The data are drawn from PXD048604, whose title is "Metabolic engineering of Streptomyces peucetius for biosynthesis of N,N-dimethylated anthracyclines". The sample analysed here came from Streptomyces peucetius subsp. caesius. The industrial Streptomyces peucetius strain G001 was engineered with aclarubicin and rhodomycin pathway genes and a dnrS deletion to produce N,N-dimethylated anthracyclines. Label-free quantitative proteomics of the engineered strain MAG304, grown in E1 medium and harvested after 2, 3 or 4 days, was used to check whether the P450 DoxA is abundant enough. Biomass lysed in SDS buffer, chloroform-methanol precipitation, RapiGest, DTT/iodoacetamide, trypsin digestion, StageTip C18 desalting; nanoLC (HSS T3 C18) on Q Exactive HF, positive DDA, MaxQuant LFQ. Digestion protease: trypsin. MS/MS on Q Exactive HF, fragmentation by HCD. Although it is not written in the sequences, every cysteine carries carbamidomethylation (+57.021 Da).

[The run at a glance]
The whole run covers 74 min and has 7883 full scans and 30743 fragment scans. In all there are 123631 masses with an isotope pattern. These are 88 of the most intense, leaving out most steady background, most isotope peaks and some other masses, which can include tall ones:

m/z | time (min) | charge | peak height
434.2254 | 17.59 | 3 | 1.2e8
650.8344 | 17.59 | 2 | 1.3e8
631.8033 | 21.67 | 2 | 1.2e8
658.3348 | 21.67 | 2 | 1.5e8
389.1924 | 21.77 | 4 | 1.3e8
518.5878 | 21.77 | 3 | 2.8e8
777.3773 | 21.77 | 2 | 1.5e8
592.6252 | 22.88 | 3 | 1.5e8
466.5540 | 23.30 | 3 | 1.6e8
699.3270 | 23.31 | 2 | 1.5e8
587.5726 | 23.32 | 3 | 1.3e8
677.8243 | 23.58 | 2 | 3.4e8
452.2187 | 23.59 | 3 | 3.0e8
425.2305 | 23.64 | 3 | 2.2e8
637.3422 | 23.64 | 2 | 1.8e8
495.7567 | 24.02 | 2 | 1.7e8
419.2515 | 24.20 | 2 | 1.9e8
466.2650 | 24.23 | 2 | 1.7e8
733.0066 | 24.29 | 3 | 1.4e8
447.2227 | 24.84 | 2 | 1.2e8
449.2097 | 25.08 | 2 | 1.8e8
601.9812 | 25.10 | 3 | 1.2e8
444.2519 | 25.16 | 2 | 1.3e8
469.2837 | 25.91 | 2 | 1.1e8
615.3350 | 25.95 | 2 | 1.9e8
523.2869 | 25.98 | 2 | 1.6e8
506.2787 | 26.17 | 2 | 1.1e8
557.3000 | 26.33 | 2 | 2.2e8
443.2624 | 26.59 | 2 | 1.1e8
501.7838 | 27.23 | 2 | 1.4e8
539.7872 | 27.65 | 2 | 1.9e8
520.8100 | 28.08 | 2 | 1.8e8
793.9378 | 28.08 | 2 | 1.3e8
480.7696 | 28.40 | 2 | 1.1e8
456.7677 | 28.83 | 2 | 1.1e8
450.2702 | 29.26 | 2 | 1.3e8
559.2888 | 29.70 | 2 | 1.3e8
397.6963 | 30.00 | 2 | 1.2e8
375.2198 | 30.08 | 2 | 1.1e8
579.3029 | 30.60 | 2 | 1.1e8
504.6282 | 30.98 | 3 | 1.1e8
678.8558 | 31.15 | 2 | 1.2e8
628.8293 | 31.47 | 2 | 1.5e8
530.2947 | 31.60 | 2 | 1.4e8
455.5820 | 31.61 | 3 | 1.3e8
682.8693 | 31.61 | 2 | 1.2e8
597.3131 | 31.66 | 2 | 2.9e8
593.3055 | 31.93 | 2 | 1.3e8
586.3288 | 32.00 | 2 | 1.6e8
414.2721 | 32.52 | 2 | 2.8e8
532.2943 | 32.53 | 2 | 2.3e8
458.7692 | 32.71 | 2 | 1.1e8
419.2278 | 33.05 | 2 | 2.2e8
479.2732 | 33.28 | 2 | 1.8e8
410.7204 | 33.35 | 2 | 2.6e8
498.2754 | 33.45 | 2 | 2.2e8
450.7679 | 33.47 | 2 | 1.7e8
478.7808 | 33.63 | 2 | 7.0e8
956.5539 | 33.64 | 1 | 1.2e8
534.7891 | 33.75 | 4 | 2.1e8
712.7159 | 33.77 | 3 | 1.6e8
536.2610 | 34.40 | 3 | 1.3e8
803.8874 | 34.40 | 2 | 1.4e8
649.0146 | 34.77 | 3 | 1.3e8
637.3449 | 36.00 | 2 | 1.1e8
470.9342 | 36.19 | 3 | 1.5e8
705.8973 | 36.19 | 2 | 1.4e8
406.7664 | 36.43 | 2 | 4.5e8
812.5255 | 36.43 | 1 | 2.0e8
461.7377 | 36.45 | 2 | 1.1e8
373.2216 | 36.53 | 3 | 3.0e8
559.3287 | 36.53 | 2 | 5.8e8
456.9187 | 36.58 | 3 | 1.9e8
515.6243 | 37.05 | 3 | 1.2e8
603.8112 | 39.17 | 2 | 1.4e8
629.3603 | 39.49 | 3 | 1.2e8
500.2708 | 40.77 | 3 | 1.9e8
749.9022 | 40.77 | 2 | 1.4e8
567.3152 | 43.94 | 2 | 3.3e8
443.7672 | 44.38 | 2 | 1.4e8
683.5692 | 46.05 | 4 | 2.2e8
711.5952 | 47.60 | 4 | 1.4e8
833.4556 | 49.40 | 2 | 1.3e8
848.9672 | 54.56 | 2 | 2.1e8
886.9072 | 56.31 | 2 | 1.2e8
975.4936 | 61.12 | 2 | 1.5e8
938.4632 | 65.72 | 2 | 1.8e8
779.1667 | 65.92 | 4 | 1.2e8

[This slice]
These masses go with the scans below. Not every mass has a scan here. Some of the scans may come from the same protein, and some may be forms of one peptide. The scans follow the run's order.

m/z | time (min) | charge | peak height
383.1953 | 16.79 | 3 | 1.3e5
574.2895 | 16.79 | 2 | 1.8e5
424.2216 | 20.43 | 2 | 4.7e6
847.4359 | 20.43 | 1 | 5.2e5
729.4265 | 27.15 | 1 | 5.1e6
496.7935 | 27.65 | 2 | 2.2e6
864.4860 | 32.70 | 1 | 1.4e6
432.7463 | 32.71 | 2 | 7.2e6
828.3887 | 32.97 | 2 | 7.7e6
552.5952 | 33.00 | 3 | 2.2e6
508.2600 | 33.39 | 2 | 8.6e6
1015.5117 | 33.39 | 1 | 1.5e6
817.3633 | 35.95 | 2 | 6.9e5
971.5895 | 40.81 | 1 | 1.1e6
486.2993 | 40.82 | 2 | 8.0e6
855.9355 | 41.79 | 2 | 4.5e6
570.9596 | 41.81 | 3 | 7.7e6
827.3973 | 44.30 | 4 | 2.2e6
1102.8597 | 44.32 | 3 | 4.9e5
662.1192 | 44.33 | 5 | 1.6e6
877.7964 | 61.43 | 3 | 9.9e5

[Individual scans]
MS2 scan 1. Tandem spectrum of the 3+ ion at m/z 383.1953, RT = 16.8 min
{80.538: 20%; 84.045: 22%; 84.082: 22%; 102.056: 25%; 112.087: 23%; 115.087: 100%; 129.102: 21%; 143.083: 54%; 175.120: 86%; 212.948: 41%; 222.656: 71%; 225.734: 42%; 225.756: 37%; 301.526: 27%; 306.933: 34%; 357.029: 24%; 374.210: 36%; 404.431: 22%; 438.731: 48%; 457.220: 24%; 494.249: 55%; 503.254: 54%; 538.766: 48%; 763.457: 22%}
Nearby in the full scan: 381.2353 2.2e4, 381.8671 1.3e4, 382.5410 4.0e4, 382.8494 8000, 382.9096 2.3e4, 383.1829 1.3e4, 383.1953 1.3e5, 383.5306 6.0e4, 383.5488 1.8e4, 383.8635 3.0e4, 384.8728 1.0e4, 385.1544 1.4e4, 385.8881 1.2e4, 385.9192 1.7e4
Peak identities: 175.120 (y1), 222.656 (y3++), 374.210 (y6++), 438.731 (y7++), 503.254 (y8++), 143.083 (b2), 494.249 (y8-H2O++), 115.087 (a2), 84.045 (Imm-E-H2O), 102.056 (Imm-E), 112.087 (Imm-R-NH3)
Shortlist:
  AAEESTDIRR - 0.99

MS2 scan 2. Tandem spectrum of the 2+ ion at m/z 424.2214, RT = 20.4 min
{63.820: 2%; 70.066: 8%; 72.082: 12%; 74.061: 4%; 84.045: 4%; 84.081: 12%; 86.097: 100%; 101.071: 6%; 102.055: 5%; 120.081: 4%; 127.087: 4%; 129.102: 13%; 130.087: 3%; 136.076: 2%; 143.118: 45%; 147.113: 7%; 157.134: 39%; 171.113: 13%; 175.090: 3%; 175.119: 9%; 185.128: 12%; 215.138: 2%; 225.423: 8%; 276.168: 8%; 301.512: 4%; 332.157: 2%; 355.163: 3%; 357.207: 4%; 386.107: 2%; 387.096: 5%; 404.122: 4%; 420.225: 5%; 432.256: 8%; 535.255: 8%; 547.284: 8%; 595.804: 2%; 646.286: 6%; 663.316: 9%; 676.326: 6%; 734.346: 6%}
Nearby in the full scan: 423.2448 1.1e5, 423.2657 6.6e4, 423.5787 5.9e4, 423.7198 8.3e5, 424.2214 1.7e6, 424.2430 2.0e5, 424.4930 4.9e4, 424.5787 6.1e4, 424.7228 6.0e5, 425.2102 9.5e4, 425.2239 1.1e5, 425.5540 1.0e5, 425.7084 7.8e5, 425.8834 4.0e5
Peak identities: 147.113 (y1), 420.225 (y3), 535.255 (y4), 663.316 (y5), 332.157 (y5++), 734.346 (y6), 185.128 (b2), 129.102 (y1-H2O), 130.087 (y1-NH3), 646.286 (y5-NH3), 157.134 (a2), 404.122 (int(QDC)), 84.045 (Imm-Q-NH3), 84.081 (Imm-K-NH3), 86.097 (Imm-L/I), 101.071 (Imm-Q)
Shortlist:
  LAQDCIK - 0.99

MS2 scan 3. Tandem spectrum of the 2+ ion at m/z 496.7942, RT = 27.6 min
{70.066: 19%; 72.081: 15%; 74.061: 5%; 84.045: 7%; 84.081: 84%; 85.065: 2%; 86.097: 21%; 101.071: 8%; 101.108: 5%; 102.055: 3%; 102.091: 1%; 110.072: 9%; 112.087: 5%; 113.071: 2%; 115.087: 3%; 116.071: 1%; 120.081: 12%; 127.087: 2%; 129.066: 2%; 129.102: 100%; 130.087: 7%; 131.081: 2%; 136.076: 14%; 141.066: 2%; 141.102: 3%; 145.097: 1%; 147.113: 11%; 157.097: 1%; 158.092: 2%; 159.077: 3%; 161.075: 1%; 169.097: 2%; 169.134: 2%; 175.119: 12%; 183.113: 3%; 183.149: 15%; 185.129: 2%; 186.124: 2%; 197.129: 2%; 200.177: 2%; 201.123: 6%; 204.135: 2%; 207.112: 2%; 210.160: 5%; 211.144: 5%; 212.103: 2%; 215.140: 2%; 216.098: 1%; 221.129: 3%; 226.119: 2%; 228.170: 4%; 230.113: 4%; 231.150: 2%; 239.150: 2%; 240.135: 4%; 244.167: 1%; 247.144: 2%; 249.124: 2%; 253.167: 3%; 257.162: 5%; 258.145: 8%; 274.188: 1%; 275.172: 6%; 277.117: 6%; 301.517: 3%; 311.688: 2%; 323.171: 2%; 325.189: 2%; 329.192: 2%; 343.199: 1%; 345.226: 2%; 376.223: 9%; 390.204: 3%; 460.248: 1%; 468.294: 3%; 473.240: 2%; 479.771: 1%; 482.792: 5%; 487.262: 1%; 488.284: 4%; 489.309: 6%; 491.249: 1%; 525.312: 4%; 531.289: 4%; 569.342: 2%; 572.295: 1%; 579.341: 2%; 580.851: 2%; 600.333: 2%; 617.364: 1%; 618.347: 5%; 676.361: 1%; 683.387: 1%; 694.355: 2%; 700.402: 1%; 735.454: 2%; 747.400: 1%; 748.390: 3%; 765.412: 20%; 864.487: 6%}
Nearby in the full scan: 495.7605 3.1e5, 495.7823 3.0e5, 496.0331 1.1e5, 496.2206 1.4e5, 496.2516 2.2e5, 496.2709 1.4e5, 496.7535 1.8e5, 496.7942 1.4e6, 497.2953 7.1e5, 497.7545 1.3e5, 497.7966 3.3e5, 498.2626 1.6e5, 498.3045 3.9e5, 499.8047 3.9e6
Peak identities: 147.113 (y1), 275.172 (y2), 376.223 (y3), 489.309 (y4), 618.347 (y5), 765.412 (y6), 864.487 (y7), 228.170 (b2), 617.364 (b5), 129.102 (y1-H2O), 130.087 (y1-NH3), 257.162 (y2-H2O), 258.145 (y2-NH3), 747.400 (y6-H2O), 748.390 (y6-NH3), 210.160 (b2-H2O), 211.144 (b2-NH3), 487.262 (b4-NH3), 600.333 (b5-NH3), 700.402 (b6-H2O), 101.108 (a1), 200.177 (a2), 488.284 (prec-NH3++), 325.189 (int(LTQ-H2O)), 343.199 (int(LTQ)), 390.204 (int(FEL)), 491.249 (int(FELT)), 72.081 (Imm-V), 74.061 (Imm-T), 84.045 (Imm-E-H2O), 84.081 (Imm-K-NH3), 86.097 (Imm-L/I), 101.071 (Imm-Q), 102.055 (Imm-E), 120.081 (Imm-F)
Shortlist:
  KVFELTQK - 0.99

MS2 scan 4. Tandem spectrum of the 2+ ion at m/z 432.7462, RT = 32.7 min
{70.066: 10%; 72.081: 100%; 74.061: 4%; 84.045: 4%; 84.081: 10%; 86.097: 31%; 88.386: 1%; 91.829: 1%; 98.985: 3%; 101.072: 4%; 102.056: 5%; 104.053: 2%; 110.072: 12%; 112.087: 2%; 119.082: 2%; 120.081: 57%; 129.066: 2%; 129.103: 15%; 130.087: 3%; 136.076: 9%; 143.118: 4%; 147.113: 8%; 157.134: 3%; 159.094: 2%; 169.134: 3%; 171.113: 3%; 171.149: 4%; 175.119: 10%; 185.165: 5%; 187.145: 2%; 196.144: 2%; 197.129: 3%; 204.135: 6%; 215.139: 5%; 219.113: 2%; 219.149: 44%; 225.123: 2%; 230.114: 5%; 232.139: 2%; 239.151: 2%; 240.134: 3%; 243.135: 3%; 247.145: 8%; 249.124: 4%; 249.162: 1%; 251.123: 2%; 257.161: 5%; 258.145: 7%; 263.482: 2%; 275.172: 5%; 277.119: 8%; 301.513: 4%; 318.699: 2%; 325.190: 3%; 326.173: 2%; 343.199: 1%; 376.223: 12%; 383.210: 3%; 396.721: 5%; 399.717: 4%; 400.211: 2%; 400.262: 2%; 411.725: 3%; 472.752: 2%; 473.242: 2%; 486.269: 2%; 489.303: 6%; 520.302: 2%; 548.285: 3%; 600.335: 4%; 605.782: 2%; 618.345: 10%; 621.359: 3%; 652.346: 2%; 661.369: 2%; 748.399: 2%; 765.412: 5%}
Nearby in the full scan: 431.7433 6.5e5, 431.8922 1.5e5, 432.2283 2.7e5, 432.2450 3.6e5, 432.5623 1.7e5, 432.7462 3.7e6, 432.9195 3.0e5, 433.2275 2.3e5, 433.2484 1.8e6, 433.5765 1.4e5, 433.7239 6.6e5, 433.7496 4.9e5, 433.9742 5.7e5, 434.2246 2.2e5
Against scan 3, this peptide measures about 128.10 Da lighter. Shared peaks include that scan's y1, y2, y3, y4, y5 and y6.
Peak identities: 147.113 (y1), 275.172 (y2), 376.223 (y3), 489.303 (y4), 618.345 (y5), 765.412 (y6), 383.210 (y6++), 247.145 (b2), 129.103 (y1-H2O), 130.087 (y1-NH3), 257.161 (y2-H2O), 258.145 (y2-NH3), 600.335 (y5-H2O), 219.149 (a2), 187.145 (int(LT-CO)), 197.129 (int(LT-H2O)), 215.139 (int(LT)), 225.123 (int(EL-H2O)), 230.114 (int(TQ)), 243.135 (int(EL)), 249.124 (int(FE-CO)), 277.119 (int(FE)), 343.199 (int(LTQ)), 72.081 (Imm-V), 74.061 (Imm-T), 84.045 (Imm-E-H2O), 84.081 (Imm-K-NH3), 86.097 (Imm-L/I), 101.072 (Imm-Q), 102.056 (Imm-E), 120.081 (Imm-F)
Shortlist:
  VFELTQK - 0.99

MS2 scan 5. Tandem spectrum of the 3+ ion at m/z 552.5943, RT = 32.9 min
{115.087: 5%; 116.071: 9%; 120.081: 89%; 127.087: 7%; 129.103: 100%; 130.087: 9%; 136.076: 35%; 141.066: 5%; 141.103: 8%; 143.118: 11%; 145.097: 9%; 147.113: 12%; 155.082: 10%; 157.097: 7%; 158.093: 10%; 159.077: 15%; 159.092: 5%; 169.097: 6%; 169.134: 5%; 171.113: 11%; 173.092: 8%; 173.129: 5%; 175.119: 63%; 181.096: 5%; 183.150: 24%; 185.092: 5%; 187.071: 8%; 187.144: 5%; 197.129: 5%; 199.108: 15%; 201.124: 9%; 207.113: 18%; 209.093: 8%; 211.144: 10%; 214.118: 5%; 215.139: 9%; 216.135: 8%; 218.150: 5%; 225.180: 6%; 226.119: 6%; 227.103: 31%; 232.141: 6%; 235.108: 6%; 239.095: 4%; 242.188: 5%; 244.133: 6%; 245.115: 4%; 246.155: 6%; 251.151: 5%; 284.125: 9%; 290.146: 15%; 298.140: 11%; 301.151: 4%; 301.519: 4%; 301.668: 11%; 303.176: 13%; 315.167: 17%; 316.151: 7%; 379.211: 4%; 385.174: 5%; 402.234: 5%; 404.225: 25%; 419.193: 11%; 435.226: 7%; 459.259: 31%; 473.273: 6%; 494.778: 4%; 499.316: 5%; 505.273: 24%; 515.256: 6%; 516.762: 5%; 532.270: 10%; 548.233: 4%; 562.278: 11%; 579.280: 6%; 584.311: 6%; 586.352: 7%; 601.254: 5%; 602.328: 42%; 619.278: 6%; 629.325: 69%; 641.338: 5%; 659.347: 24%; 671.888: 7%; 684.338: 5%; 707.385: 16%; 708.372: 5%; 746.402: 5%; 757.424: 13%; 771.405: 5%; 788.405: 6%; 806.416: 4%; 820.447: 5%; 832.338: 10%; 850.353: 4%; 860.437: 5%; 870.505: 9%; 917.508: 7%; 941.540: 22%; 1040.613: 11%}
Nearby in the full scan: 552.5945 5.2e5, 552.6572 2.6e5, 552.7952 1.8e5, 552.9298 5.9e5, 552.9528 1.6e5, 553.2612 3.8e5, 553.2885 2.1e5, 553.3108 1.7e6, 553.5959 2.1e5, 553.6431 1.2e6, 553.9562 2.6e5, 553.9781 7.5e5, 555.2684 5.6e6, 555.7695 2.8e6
Peak identities: 175.119 (y1), 232.141 (y2), 303.176 (y3), 404.225 (y4), 505.273 (y5), 602.328 (y6), 301.668 (y6++), 659.347 (y7), 806.416 (y8), 199.108 (b2), 385.174 (b4), 548.233 (b5), 619.278 (b6), 850.353 (b9), 158.093 (y1-NH3), 244.133 (y5-H2O++), 584.311 (y6-H2O), 641.338 (y7-H2O), 788.405 (y8-H2O), 181.096 (b2-H2O), 601.254 (b6-H2O), 832.338 (b9-H2O), 171.113 (a2), 284.125 (int(PEG)), 120.081 (Imm-F), 136.076 (Imm-Y)
Shortlist:
  TPEGYASGSFGPTTAGR - 0.99

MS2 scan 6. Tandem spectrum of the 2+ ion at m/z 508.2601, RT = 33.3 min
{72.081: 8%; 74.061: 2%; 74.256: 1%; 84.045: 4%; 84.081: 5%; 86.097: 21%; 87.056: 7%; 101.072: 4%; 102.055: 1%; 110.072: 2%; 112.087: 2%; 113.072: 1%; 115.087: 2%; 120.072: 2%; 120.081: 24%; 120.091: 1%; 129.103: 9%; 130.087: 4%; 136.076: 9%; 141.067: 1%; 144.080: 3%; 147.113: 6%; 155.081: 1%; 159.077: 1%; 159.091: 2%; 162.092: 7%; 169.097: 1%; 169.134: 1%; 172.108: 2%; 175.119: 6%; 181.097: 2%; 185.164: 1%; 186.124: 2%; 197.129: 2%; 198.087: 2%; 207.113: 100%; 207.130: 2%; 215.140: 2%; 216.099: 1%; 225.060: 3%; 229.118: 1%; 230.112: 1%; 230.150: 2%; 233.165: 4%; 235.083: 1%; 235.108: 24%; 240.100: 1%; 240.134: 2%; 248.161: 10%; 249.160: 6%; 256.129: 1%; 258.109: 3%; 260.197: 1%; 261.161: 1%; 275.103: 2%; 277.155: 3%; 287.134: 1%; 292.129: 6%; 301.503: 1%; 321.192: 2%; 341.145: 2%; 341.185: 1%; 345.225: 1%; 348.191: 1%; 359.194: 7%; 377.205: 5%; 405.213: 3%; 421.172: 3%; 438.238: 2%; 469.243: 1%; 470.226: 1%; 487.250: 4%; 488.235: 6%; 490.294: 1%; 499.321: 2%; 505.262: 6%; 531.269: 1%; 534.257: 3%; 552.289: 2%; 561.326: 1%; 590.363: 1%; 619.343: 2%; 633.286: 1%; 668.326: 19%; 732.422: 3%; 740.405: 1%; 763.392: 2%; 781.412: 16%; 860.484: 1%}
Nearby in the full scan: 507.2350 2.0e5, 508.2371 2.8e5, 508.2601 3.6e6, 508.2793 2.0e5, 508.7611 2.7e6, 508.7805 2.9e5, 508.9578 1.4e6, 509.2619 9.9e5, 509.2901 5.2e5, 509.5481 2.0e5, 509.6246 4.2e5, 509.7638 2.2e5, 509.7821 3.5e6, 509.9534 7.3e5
Peak identities: 147.113 (y1), 248.161 (y2), 377.205 (y3), 505.262 (y4), 668.326 (y5), 781.412 (y6), 235.108 (b2), 348.191 (b3), 129.103 (y1-H2O), 130.087 (y1-NH3), 230.150 (y2-H2O), 359.194 (y3-H2O), 487.250 (y4-H2O), 488.235 (y4-NH3), 207.113 (a2), 230.112 (int(QE-CO)), 233.165 (int(FL-CO)), 240.100 (int(QE-H2O)), 249.160 (int(LY-CO)), 258.109 (int(QE)), 261.161 (int(FL)), 277.155 (int(LY)), 292.129 (int(YQ)), 405.213 (int(LYQ)), 421.172 (int(YQE)), 534.257 (int(LYQE)), 74.061 (Imm-T), 84.045 (Imm-E-H2O), 84.081 (Imm-K-NH3), 86.097 (Imm-L/I), 101.072 (Imm-Q), 102.055 (Imm-E), 120.081 (Imm-F), 136.076 (Imm-Y)
Shortlist:
  SFLYQETK - 0.99

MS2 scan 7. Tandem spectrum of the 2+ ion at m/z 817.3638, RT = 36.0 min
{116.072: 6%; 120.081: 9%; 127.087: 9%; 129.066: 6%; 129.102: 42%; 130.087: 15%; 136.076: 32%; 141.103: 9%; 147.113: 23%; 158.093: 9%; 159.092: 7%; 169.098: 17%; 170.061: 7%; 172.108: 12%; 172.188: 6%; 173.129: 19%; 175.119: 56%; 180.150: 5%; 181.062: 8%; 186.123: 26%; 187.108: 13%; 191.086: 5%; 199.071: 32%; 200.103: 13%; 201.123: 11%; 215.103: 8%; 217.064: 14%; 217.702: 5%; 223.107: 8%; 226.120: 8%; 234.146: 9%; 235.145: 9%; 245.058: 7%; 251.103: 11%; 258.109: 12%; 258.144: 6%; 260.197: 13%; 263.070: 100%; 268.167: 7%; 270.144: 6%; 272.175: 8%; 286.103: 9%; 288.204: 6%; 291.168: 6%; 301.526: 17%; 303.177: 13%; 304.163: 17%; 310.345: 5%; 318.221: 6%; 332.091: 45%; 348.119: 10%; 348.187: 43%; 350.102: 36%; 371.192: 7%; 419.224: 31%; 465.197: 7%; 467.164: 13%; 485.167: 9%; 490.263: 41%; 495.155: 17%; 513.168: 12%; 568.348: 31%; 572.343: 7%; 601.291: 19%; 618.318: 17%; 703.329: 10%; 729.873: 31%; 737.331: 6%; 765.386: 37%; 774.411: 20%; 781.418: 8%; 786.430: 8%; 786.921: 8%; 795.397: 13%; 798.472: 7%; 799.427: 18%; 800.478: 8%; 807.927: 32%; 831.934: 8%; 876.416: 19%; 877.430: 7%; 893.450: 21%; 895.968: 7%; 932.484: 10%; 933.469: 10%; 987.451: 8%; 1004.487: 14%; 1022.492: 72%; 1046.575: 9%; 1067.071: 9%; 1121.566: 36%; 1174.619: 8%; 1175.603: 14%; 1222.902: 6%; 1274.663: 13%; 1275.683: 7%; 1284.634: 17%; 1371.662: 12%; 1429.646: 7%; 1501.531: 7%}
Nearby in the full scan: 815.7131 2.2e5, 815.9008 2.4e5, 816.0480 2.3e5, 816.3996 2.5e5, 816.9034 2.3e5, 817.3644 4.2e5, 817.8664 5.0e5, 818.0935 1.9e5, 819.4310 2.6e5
Peak identities: 147.113 (y1), 234.146 (y2), 291.168 (y3), 348.187 (y4), 419.224 (y5), 490.263 (y6), 618.318 (y7), 765.386 (y8), 893.450 (y9), 1022.492 (y10), 1121.566 (y11), 1284.634 (y12), 1371.662 (y13), 263.070 (b2), 350.102 (b3), 513.168 (b4), 129.102 (y1-H2O), 130.087 (y1-NH3), 601.291 (y7-NH3), 876.416 (y9-NH3), 1004.487 (y10-H2O), 199.071 (b2-CH4SO), 245.058 (b2-H2O), 286.103 (b3-CH4SO), 332.091 (b3-H2O), 495.155 (b4-H2O), 485.167 (a4), 129.066 (int(AG)), 172.108 (int(QA-CO)), 200.103 (int(QA)), 223.107 (int(SY-CO)), 251.103 (int(SY)), 258.109 (int(EQ)), 465.197 (int(DSYV)), 120.081 (Imm-F), 136.076 (Imm-Y)
Shortlist:
  M(ox)DSYVEQFQAAGGSK - 0.99

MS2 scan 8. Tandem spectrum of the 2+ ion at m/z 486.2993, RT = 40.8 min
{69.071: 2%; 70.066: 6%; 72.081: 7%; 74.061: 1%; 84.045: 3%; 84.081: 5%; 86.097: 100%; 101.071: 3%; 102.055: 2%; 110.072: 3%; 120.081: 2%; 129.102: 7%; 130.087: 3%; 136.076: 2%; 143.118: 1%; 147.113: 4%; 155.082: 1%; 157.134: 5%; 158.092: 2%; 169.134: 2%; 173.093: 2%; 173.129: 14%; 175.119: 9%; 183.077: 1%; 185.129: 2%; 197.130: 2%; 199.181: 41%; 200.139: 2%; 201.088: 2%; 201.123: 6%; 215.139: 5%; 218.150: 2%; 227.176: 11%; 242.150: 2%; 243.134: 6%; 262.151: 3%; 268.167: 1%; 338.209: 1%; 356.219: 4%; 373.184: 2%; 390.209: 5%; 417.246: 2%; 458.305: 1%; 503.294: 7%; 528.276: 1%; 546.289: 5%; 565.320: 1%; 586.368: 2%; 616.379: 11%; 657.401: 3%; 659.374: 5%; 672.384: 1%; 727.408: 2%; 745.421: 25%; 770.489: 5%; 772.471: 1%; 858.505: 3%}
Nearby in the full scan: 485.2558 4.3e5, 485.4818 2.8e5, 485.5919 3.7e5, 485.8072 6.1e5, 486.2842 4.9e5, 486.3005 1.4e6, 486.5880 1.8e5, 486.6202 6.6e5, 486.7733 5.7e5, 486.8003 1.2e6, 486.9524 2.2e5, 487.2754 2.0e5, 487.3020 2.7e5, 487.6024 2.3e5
Peak identities: 175.119 (y1), 262.151 (y2), 390.209 (y3), 503.294 (y4), 616.379 (y5), 745.421 (y6), 858.505 (y7), 227.176 (b2), 356.219 (b3), 158.092 (y1-NH3), 373.184 (y3-NH3), 727.408 (y6-H2O), 338.209 (b3-H2O), 199.181 (a2), 215.139 (int(IE-CO)), 242.150 (int(IQ)), 243.134 (int(IE)), 84.045 (Imm-E-H2O), 86.097 (Imm-L/I), 101.071 (Imm-Q), 102.055 (Imm-E)
Shortlist:
  IIELIQSR - 0.99

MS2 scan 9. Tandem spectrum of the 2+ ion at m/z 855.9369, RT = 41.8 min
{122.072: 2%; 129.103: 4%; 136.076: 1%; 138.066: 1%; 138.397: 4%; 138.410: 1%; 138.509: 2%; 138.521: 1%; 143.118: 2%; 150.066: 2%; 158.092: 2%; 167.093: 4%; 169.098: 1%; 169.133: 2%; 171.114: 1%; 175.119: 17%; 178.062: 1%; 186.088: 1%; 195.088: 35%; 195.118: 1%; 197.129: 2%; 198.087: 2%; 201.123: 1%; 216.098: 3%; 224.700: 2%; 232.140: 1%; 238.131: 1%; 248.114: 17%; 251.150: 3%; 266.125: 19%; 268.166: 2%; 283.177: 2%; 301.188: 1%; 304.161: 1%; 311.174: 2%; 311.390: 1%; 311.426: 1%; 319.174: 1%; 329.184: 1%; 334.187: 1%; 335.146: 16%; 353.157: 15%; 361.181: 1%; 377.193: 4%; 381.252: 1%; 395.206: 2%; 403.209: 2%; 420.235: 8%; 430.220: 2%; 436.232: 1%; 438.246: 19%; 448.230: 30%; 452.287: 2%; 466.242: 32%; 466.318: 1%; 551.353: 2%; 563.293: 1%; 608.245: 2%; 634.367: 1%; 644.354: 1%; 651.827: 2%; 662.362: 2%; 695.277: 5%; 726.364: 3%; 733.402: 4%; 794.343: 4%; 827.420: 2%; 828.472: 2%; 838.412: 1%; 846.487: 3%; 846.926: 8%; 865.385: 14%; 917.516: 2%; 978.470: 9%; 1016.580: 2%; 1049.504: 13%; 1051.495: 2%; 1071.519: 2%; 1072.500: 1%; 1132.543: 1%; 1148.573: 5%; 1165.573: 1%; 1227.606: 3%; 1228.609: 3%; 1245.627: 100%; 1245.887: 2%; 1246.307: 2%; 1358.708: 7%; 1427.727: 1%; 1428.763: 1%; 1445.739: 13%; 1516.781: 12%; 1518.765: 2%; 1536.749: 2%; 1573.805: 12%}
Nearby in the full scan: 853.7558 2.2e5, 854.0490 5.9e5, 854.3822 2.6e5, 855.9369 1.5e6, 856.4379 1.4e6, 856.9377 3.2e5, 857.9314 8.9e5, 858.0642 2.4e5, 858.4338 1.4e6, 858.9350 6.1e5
Peak identities: 175.119 (y1), 361.181 (y3), 608.245 (y5), 695.277 (y6), 794.343 (y7), 865.385 (y8), 978.470 (y9), 1049.504 (y10), 1148.573 (y11), 1245.627 (y12), 1358.708 (y13), 1445.739 (y14), 1516.781 (y15), 1573.805 (y16), 195.088 (b2), 266.125 (b3), 353.157 (b4), 466.242 (b5), 563.293 (b6), 662.362 (b7), 733.402 (b8), 846.487 (b9), 917.516 (b10), 1016.580 (b11), 1536.749 (b16), 158.092 (y1-NH3), 1227.606 (y12-H2O), 1228.609 (y12-NH3), 1427.727 (y14-H2O), 248.114 (b3-H2O), 335.146 (b4-H2O), 448.230 (b5-H2O), 644.354 (b7-H2O), 828.472 (b9-H2O), 167.093 (a2), 238.131 (a3), 438.246 (a5), 634.367 (a7), 846.926 (prec-H2O++), 143.118 (int(VA-CO)), 169.133 (int(PV-CO)), 171.114 (int(VA)), 197.129 (int(PV)), 198.087 (int(GAS-H2O)), 201.123 (int(SL)), 216.098 (int(GAS)), 268.166 (int(PVA)), 329.184 (int(GASL)), 381.252 (int(LPVA)), 452.287 (int(PVAIA)), 551.353 (int(PVAIAV))
Shortlist:
  HGASLPVAIAVSCSADR - 0.99

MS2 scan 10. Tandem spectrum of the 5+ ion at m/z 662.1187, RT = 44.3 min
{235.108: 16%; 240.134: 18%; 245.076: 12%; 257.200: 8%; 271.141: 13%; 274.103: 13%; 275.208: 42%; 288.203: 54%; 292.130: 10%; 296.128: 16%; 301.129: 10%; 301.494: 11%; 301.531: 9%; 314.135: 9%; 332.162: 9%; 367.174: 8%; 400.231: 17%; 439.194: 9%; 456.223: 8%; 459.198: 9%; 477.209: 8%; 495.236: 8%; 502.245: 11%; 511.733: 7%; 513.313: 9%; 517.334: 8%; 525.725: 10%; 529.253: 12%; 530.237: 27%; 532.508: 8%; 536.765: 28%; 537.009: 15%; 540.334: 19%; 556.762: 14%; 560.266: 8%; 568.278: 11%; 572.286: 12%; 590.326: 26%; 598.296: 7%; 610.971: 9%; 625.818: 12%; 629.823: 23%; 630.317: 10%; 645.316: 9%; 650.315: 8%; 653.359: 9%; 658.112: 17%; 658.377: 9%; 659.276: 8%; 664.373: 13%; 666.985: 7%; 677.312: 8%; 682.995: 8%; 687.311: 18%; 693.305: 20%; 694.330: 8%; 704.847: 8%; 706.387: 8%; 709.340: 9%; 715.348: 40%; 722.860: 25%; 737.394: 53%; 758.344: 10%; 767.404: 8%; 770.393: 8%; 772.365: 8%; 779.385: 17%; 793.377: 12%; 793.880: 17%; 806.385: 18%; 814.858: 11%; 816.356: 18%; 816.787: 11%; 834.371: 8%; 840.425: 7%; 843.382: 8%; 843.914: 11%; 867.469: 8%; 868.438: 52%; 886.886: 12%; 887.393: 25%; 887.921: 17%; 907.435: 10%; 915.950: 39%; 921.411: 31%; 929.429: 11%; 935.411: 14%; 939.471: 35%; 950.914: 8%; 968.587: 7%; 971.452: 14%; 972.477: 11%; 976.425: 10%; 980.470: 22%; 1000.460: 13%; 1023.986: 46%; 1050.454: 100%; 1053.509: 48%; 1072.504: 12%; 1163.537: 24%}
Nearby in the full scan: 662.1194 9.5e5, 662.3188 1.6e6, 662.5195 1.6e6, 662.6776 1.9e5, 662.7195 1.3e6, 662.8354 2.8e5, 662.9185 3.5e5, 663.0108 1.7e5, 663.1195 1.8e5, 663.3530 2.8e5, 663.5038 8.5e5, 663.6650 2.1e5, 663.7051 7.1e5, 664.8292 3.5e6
Peak identities: 275.208 (y2), 517.334 (y4), 625.818 (y10++), 722.860 (y12++), 843.914 (y14++), 915.950 (y16++), 610.971 (y16+++), 980.470 (y17++), 1023.986 (y18++), 682.995 (y18+++), 1072.504 (y19++), 715.348 (y19+++), 235.108 (b2), 530.237 (b5), 693.305 (b6), 806.385 (b7), 921.411 (b8), 1050.454 (b9), 525.725 (b9++), 1163.537 (b10), 770.393 (y13-H2O++), 907.435 (y16-NH3++), 758.344 (b14-H2O++), 502.245 (a5), 274.103 (int(SEG)), 314.135 (int(PSE)), 367.174 (int(ASAH)), 459.198 (int(SAHY))
Shortlist:
  YASAHYLDELPSEGSELGHGFRDEELEKK - 0.99

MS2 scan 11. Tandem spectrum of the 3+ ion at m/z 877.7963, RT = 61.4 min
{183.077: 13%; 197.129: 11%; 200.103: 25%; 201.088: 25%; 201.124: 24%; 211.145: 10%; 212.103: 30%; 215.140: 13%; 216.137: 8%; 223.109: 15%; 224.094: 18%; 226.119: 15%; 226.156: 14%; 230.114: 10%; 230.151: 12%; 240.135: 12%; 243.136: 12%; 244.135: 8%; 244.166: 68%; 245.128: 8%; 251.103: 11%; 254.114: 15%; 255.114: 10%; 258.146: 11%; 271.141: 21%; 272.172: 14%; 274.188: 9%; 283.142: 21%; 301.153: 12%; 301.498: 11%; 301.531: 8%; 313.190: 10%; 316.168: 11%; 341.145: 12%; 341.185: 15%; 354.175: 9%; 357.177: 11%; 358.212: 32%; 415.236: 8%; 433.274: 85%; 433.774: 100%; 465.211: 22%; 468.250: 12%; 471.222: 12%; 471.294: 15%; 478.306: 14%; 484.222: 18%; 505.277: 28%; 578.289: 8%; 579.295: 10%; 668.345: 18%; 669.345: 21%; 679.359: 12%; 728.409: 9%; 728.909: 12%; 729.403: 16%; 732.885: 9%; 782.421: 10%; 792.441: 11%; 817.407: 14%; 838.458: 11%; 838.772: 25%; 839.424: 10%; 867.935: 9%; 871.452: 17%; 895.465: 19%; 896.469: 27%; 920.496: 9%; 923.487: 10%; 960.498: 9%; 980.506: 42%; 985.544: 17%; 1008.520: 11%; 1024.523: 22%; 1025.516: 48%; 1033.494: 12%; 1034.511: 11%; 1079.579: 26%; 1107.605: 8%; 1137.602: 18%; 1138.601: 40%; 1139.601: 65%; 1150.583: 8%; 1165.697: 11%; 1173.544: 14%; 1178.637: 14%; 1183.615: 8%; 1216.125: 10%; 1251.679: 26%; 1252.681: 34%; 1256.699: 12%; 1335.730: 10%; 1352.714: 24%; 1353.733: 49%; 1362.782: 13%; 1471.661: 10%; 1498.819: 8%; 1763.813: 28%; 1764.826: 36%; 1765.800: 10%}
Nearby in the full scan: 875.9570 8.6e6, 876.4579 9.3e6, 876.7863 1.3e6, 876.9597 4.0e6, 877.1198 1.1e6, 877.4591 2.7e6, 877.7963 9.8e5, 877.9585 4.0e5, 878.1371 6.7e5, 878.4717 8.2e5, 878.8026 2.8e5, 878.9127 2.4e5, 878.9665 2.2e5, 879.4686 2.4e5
Peak identities: 478.306 (y4), 923.487 (y9), 980.506 (y10), 1079.579 (y11), 1178.637 (y12), 1362.782 (y14), 985.544 (y19++), 201.124 (b2), 258.146 (b3), 1150.583 (b23++), 240.135 (b3-H2O), 341.185 (b4-H2O), 230.151 (a3), 871.452 (prec-H2O+++)
Shortlist:
  SLGTAACPPYHLAIVVGGTSAEFALK as its M+1 isotope - 0.90

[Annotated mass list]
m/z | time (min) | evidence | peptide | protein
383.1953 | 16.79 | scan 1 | AAEESTDIRR | -
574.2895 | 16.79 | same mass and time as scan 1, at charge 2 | AAEESTDIRR | -
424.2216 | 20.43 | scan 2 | LAQDCIK | Fumarate hydratase class I (A0ABY6IAZ1)
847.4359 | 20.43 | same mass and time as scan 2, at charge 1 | LAQDCIK | Fumarate hydratase class I (A0ABY6IAZ1)
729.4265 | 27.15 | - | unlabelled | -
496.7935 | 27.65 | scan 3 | KVFELTQK | Fumarate hydratase class I (A0ABY6IAZ1)
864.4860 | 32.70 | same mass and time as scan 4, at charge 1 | VFELTQK | Fumarate hydratase class I (A0ABY6IAZ1)
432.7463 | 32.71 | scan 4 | VFELTQK | Fumarate hydratase class I (A0ABY6IAZ1)
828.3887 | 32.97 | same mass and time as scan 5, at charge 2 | TPEGYASGSFGPTTAGR | Fumarate hydratase class I (A0ABY6IAZ1)
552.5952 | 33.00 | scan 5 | TPEGYASGSFGPTTAGR | Fumarate hydratase class I (A0ABY6IAZ1)
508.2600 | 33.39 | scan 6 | SFLYQETK | Fumarate hydratase class I (A0ABY6IAZ1)
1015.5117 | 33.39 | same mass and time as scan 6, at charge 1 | SFLYQETK | Fumarate hydratase class I (A0ABY6IAZ1)
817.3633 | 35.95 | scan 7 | M(ox)DSYVEQFQAAGGSK | Fumarate hydratase class I (A0ABY6IAZ1)
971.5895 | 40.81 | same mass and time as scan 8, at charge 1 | IIELIQSR | -
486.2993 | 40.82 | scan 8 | IIELIQSR | -
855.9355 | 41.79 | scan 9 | HGASLPVAIAVSCSADR | Fumarate hydratase class I (A0ABY6IAZ1)
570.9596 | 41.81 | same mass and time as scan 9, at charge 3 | HGASLPVAIAVSCSADR | Fumarate hydratase class I (A0ABY6IAZ1)
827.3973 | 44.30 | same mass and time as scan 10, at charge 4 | YASAHYLDELPSEGSELGHGFRDEELEKK | Fumarate hydratase class I (A0ABY6IAZ1)
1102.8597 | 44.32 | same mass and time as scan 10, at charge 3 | YASAHYLDELPSEGSELGHGFRDEELEKK | Fumarate hydratase class I (A0ABY6IAZ1)
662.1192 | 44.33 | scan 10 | YASAHYLDELPSEGSELGHGFRDEELEKK | Fumarate hydratase class I (A0ABY6IAZ1)
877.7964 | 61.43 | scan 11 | SLGTAACPPYHLAIVVGGTSAEFALK as its M+1 isotope | Fumarate hydratase class I (A0ABY6IAZ1)

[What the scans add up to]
- Scans 2, 3, 4, 5, 6, 7, 9, 10 and 11: 9 peptides of Fumarate hydratase class I (OGH68_23660, A0ABY6IAZ1). These scans cover residues 191-198, 216-241, 245-280, 304-320, 427-458 and 492-498 of its 555 residues.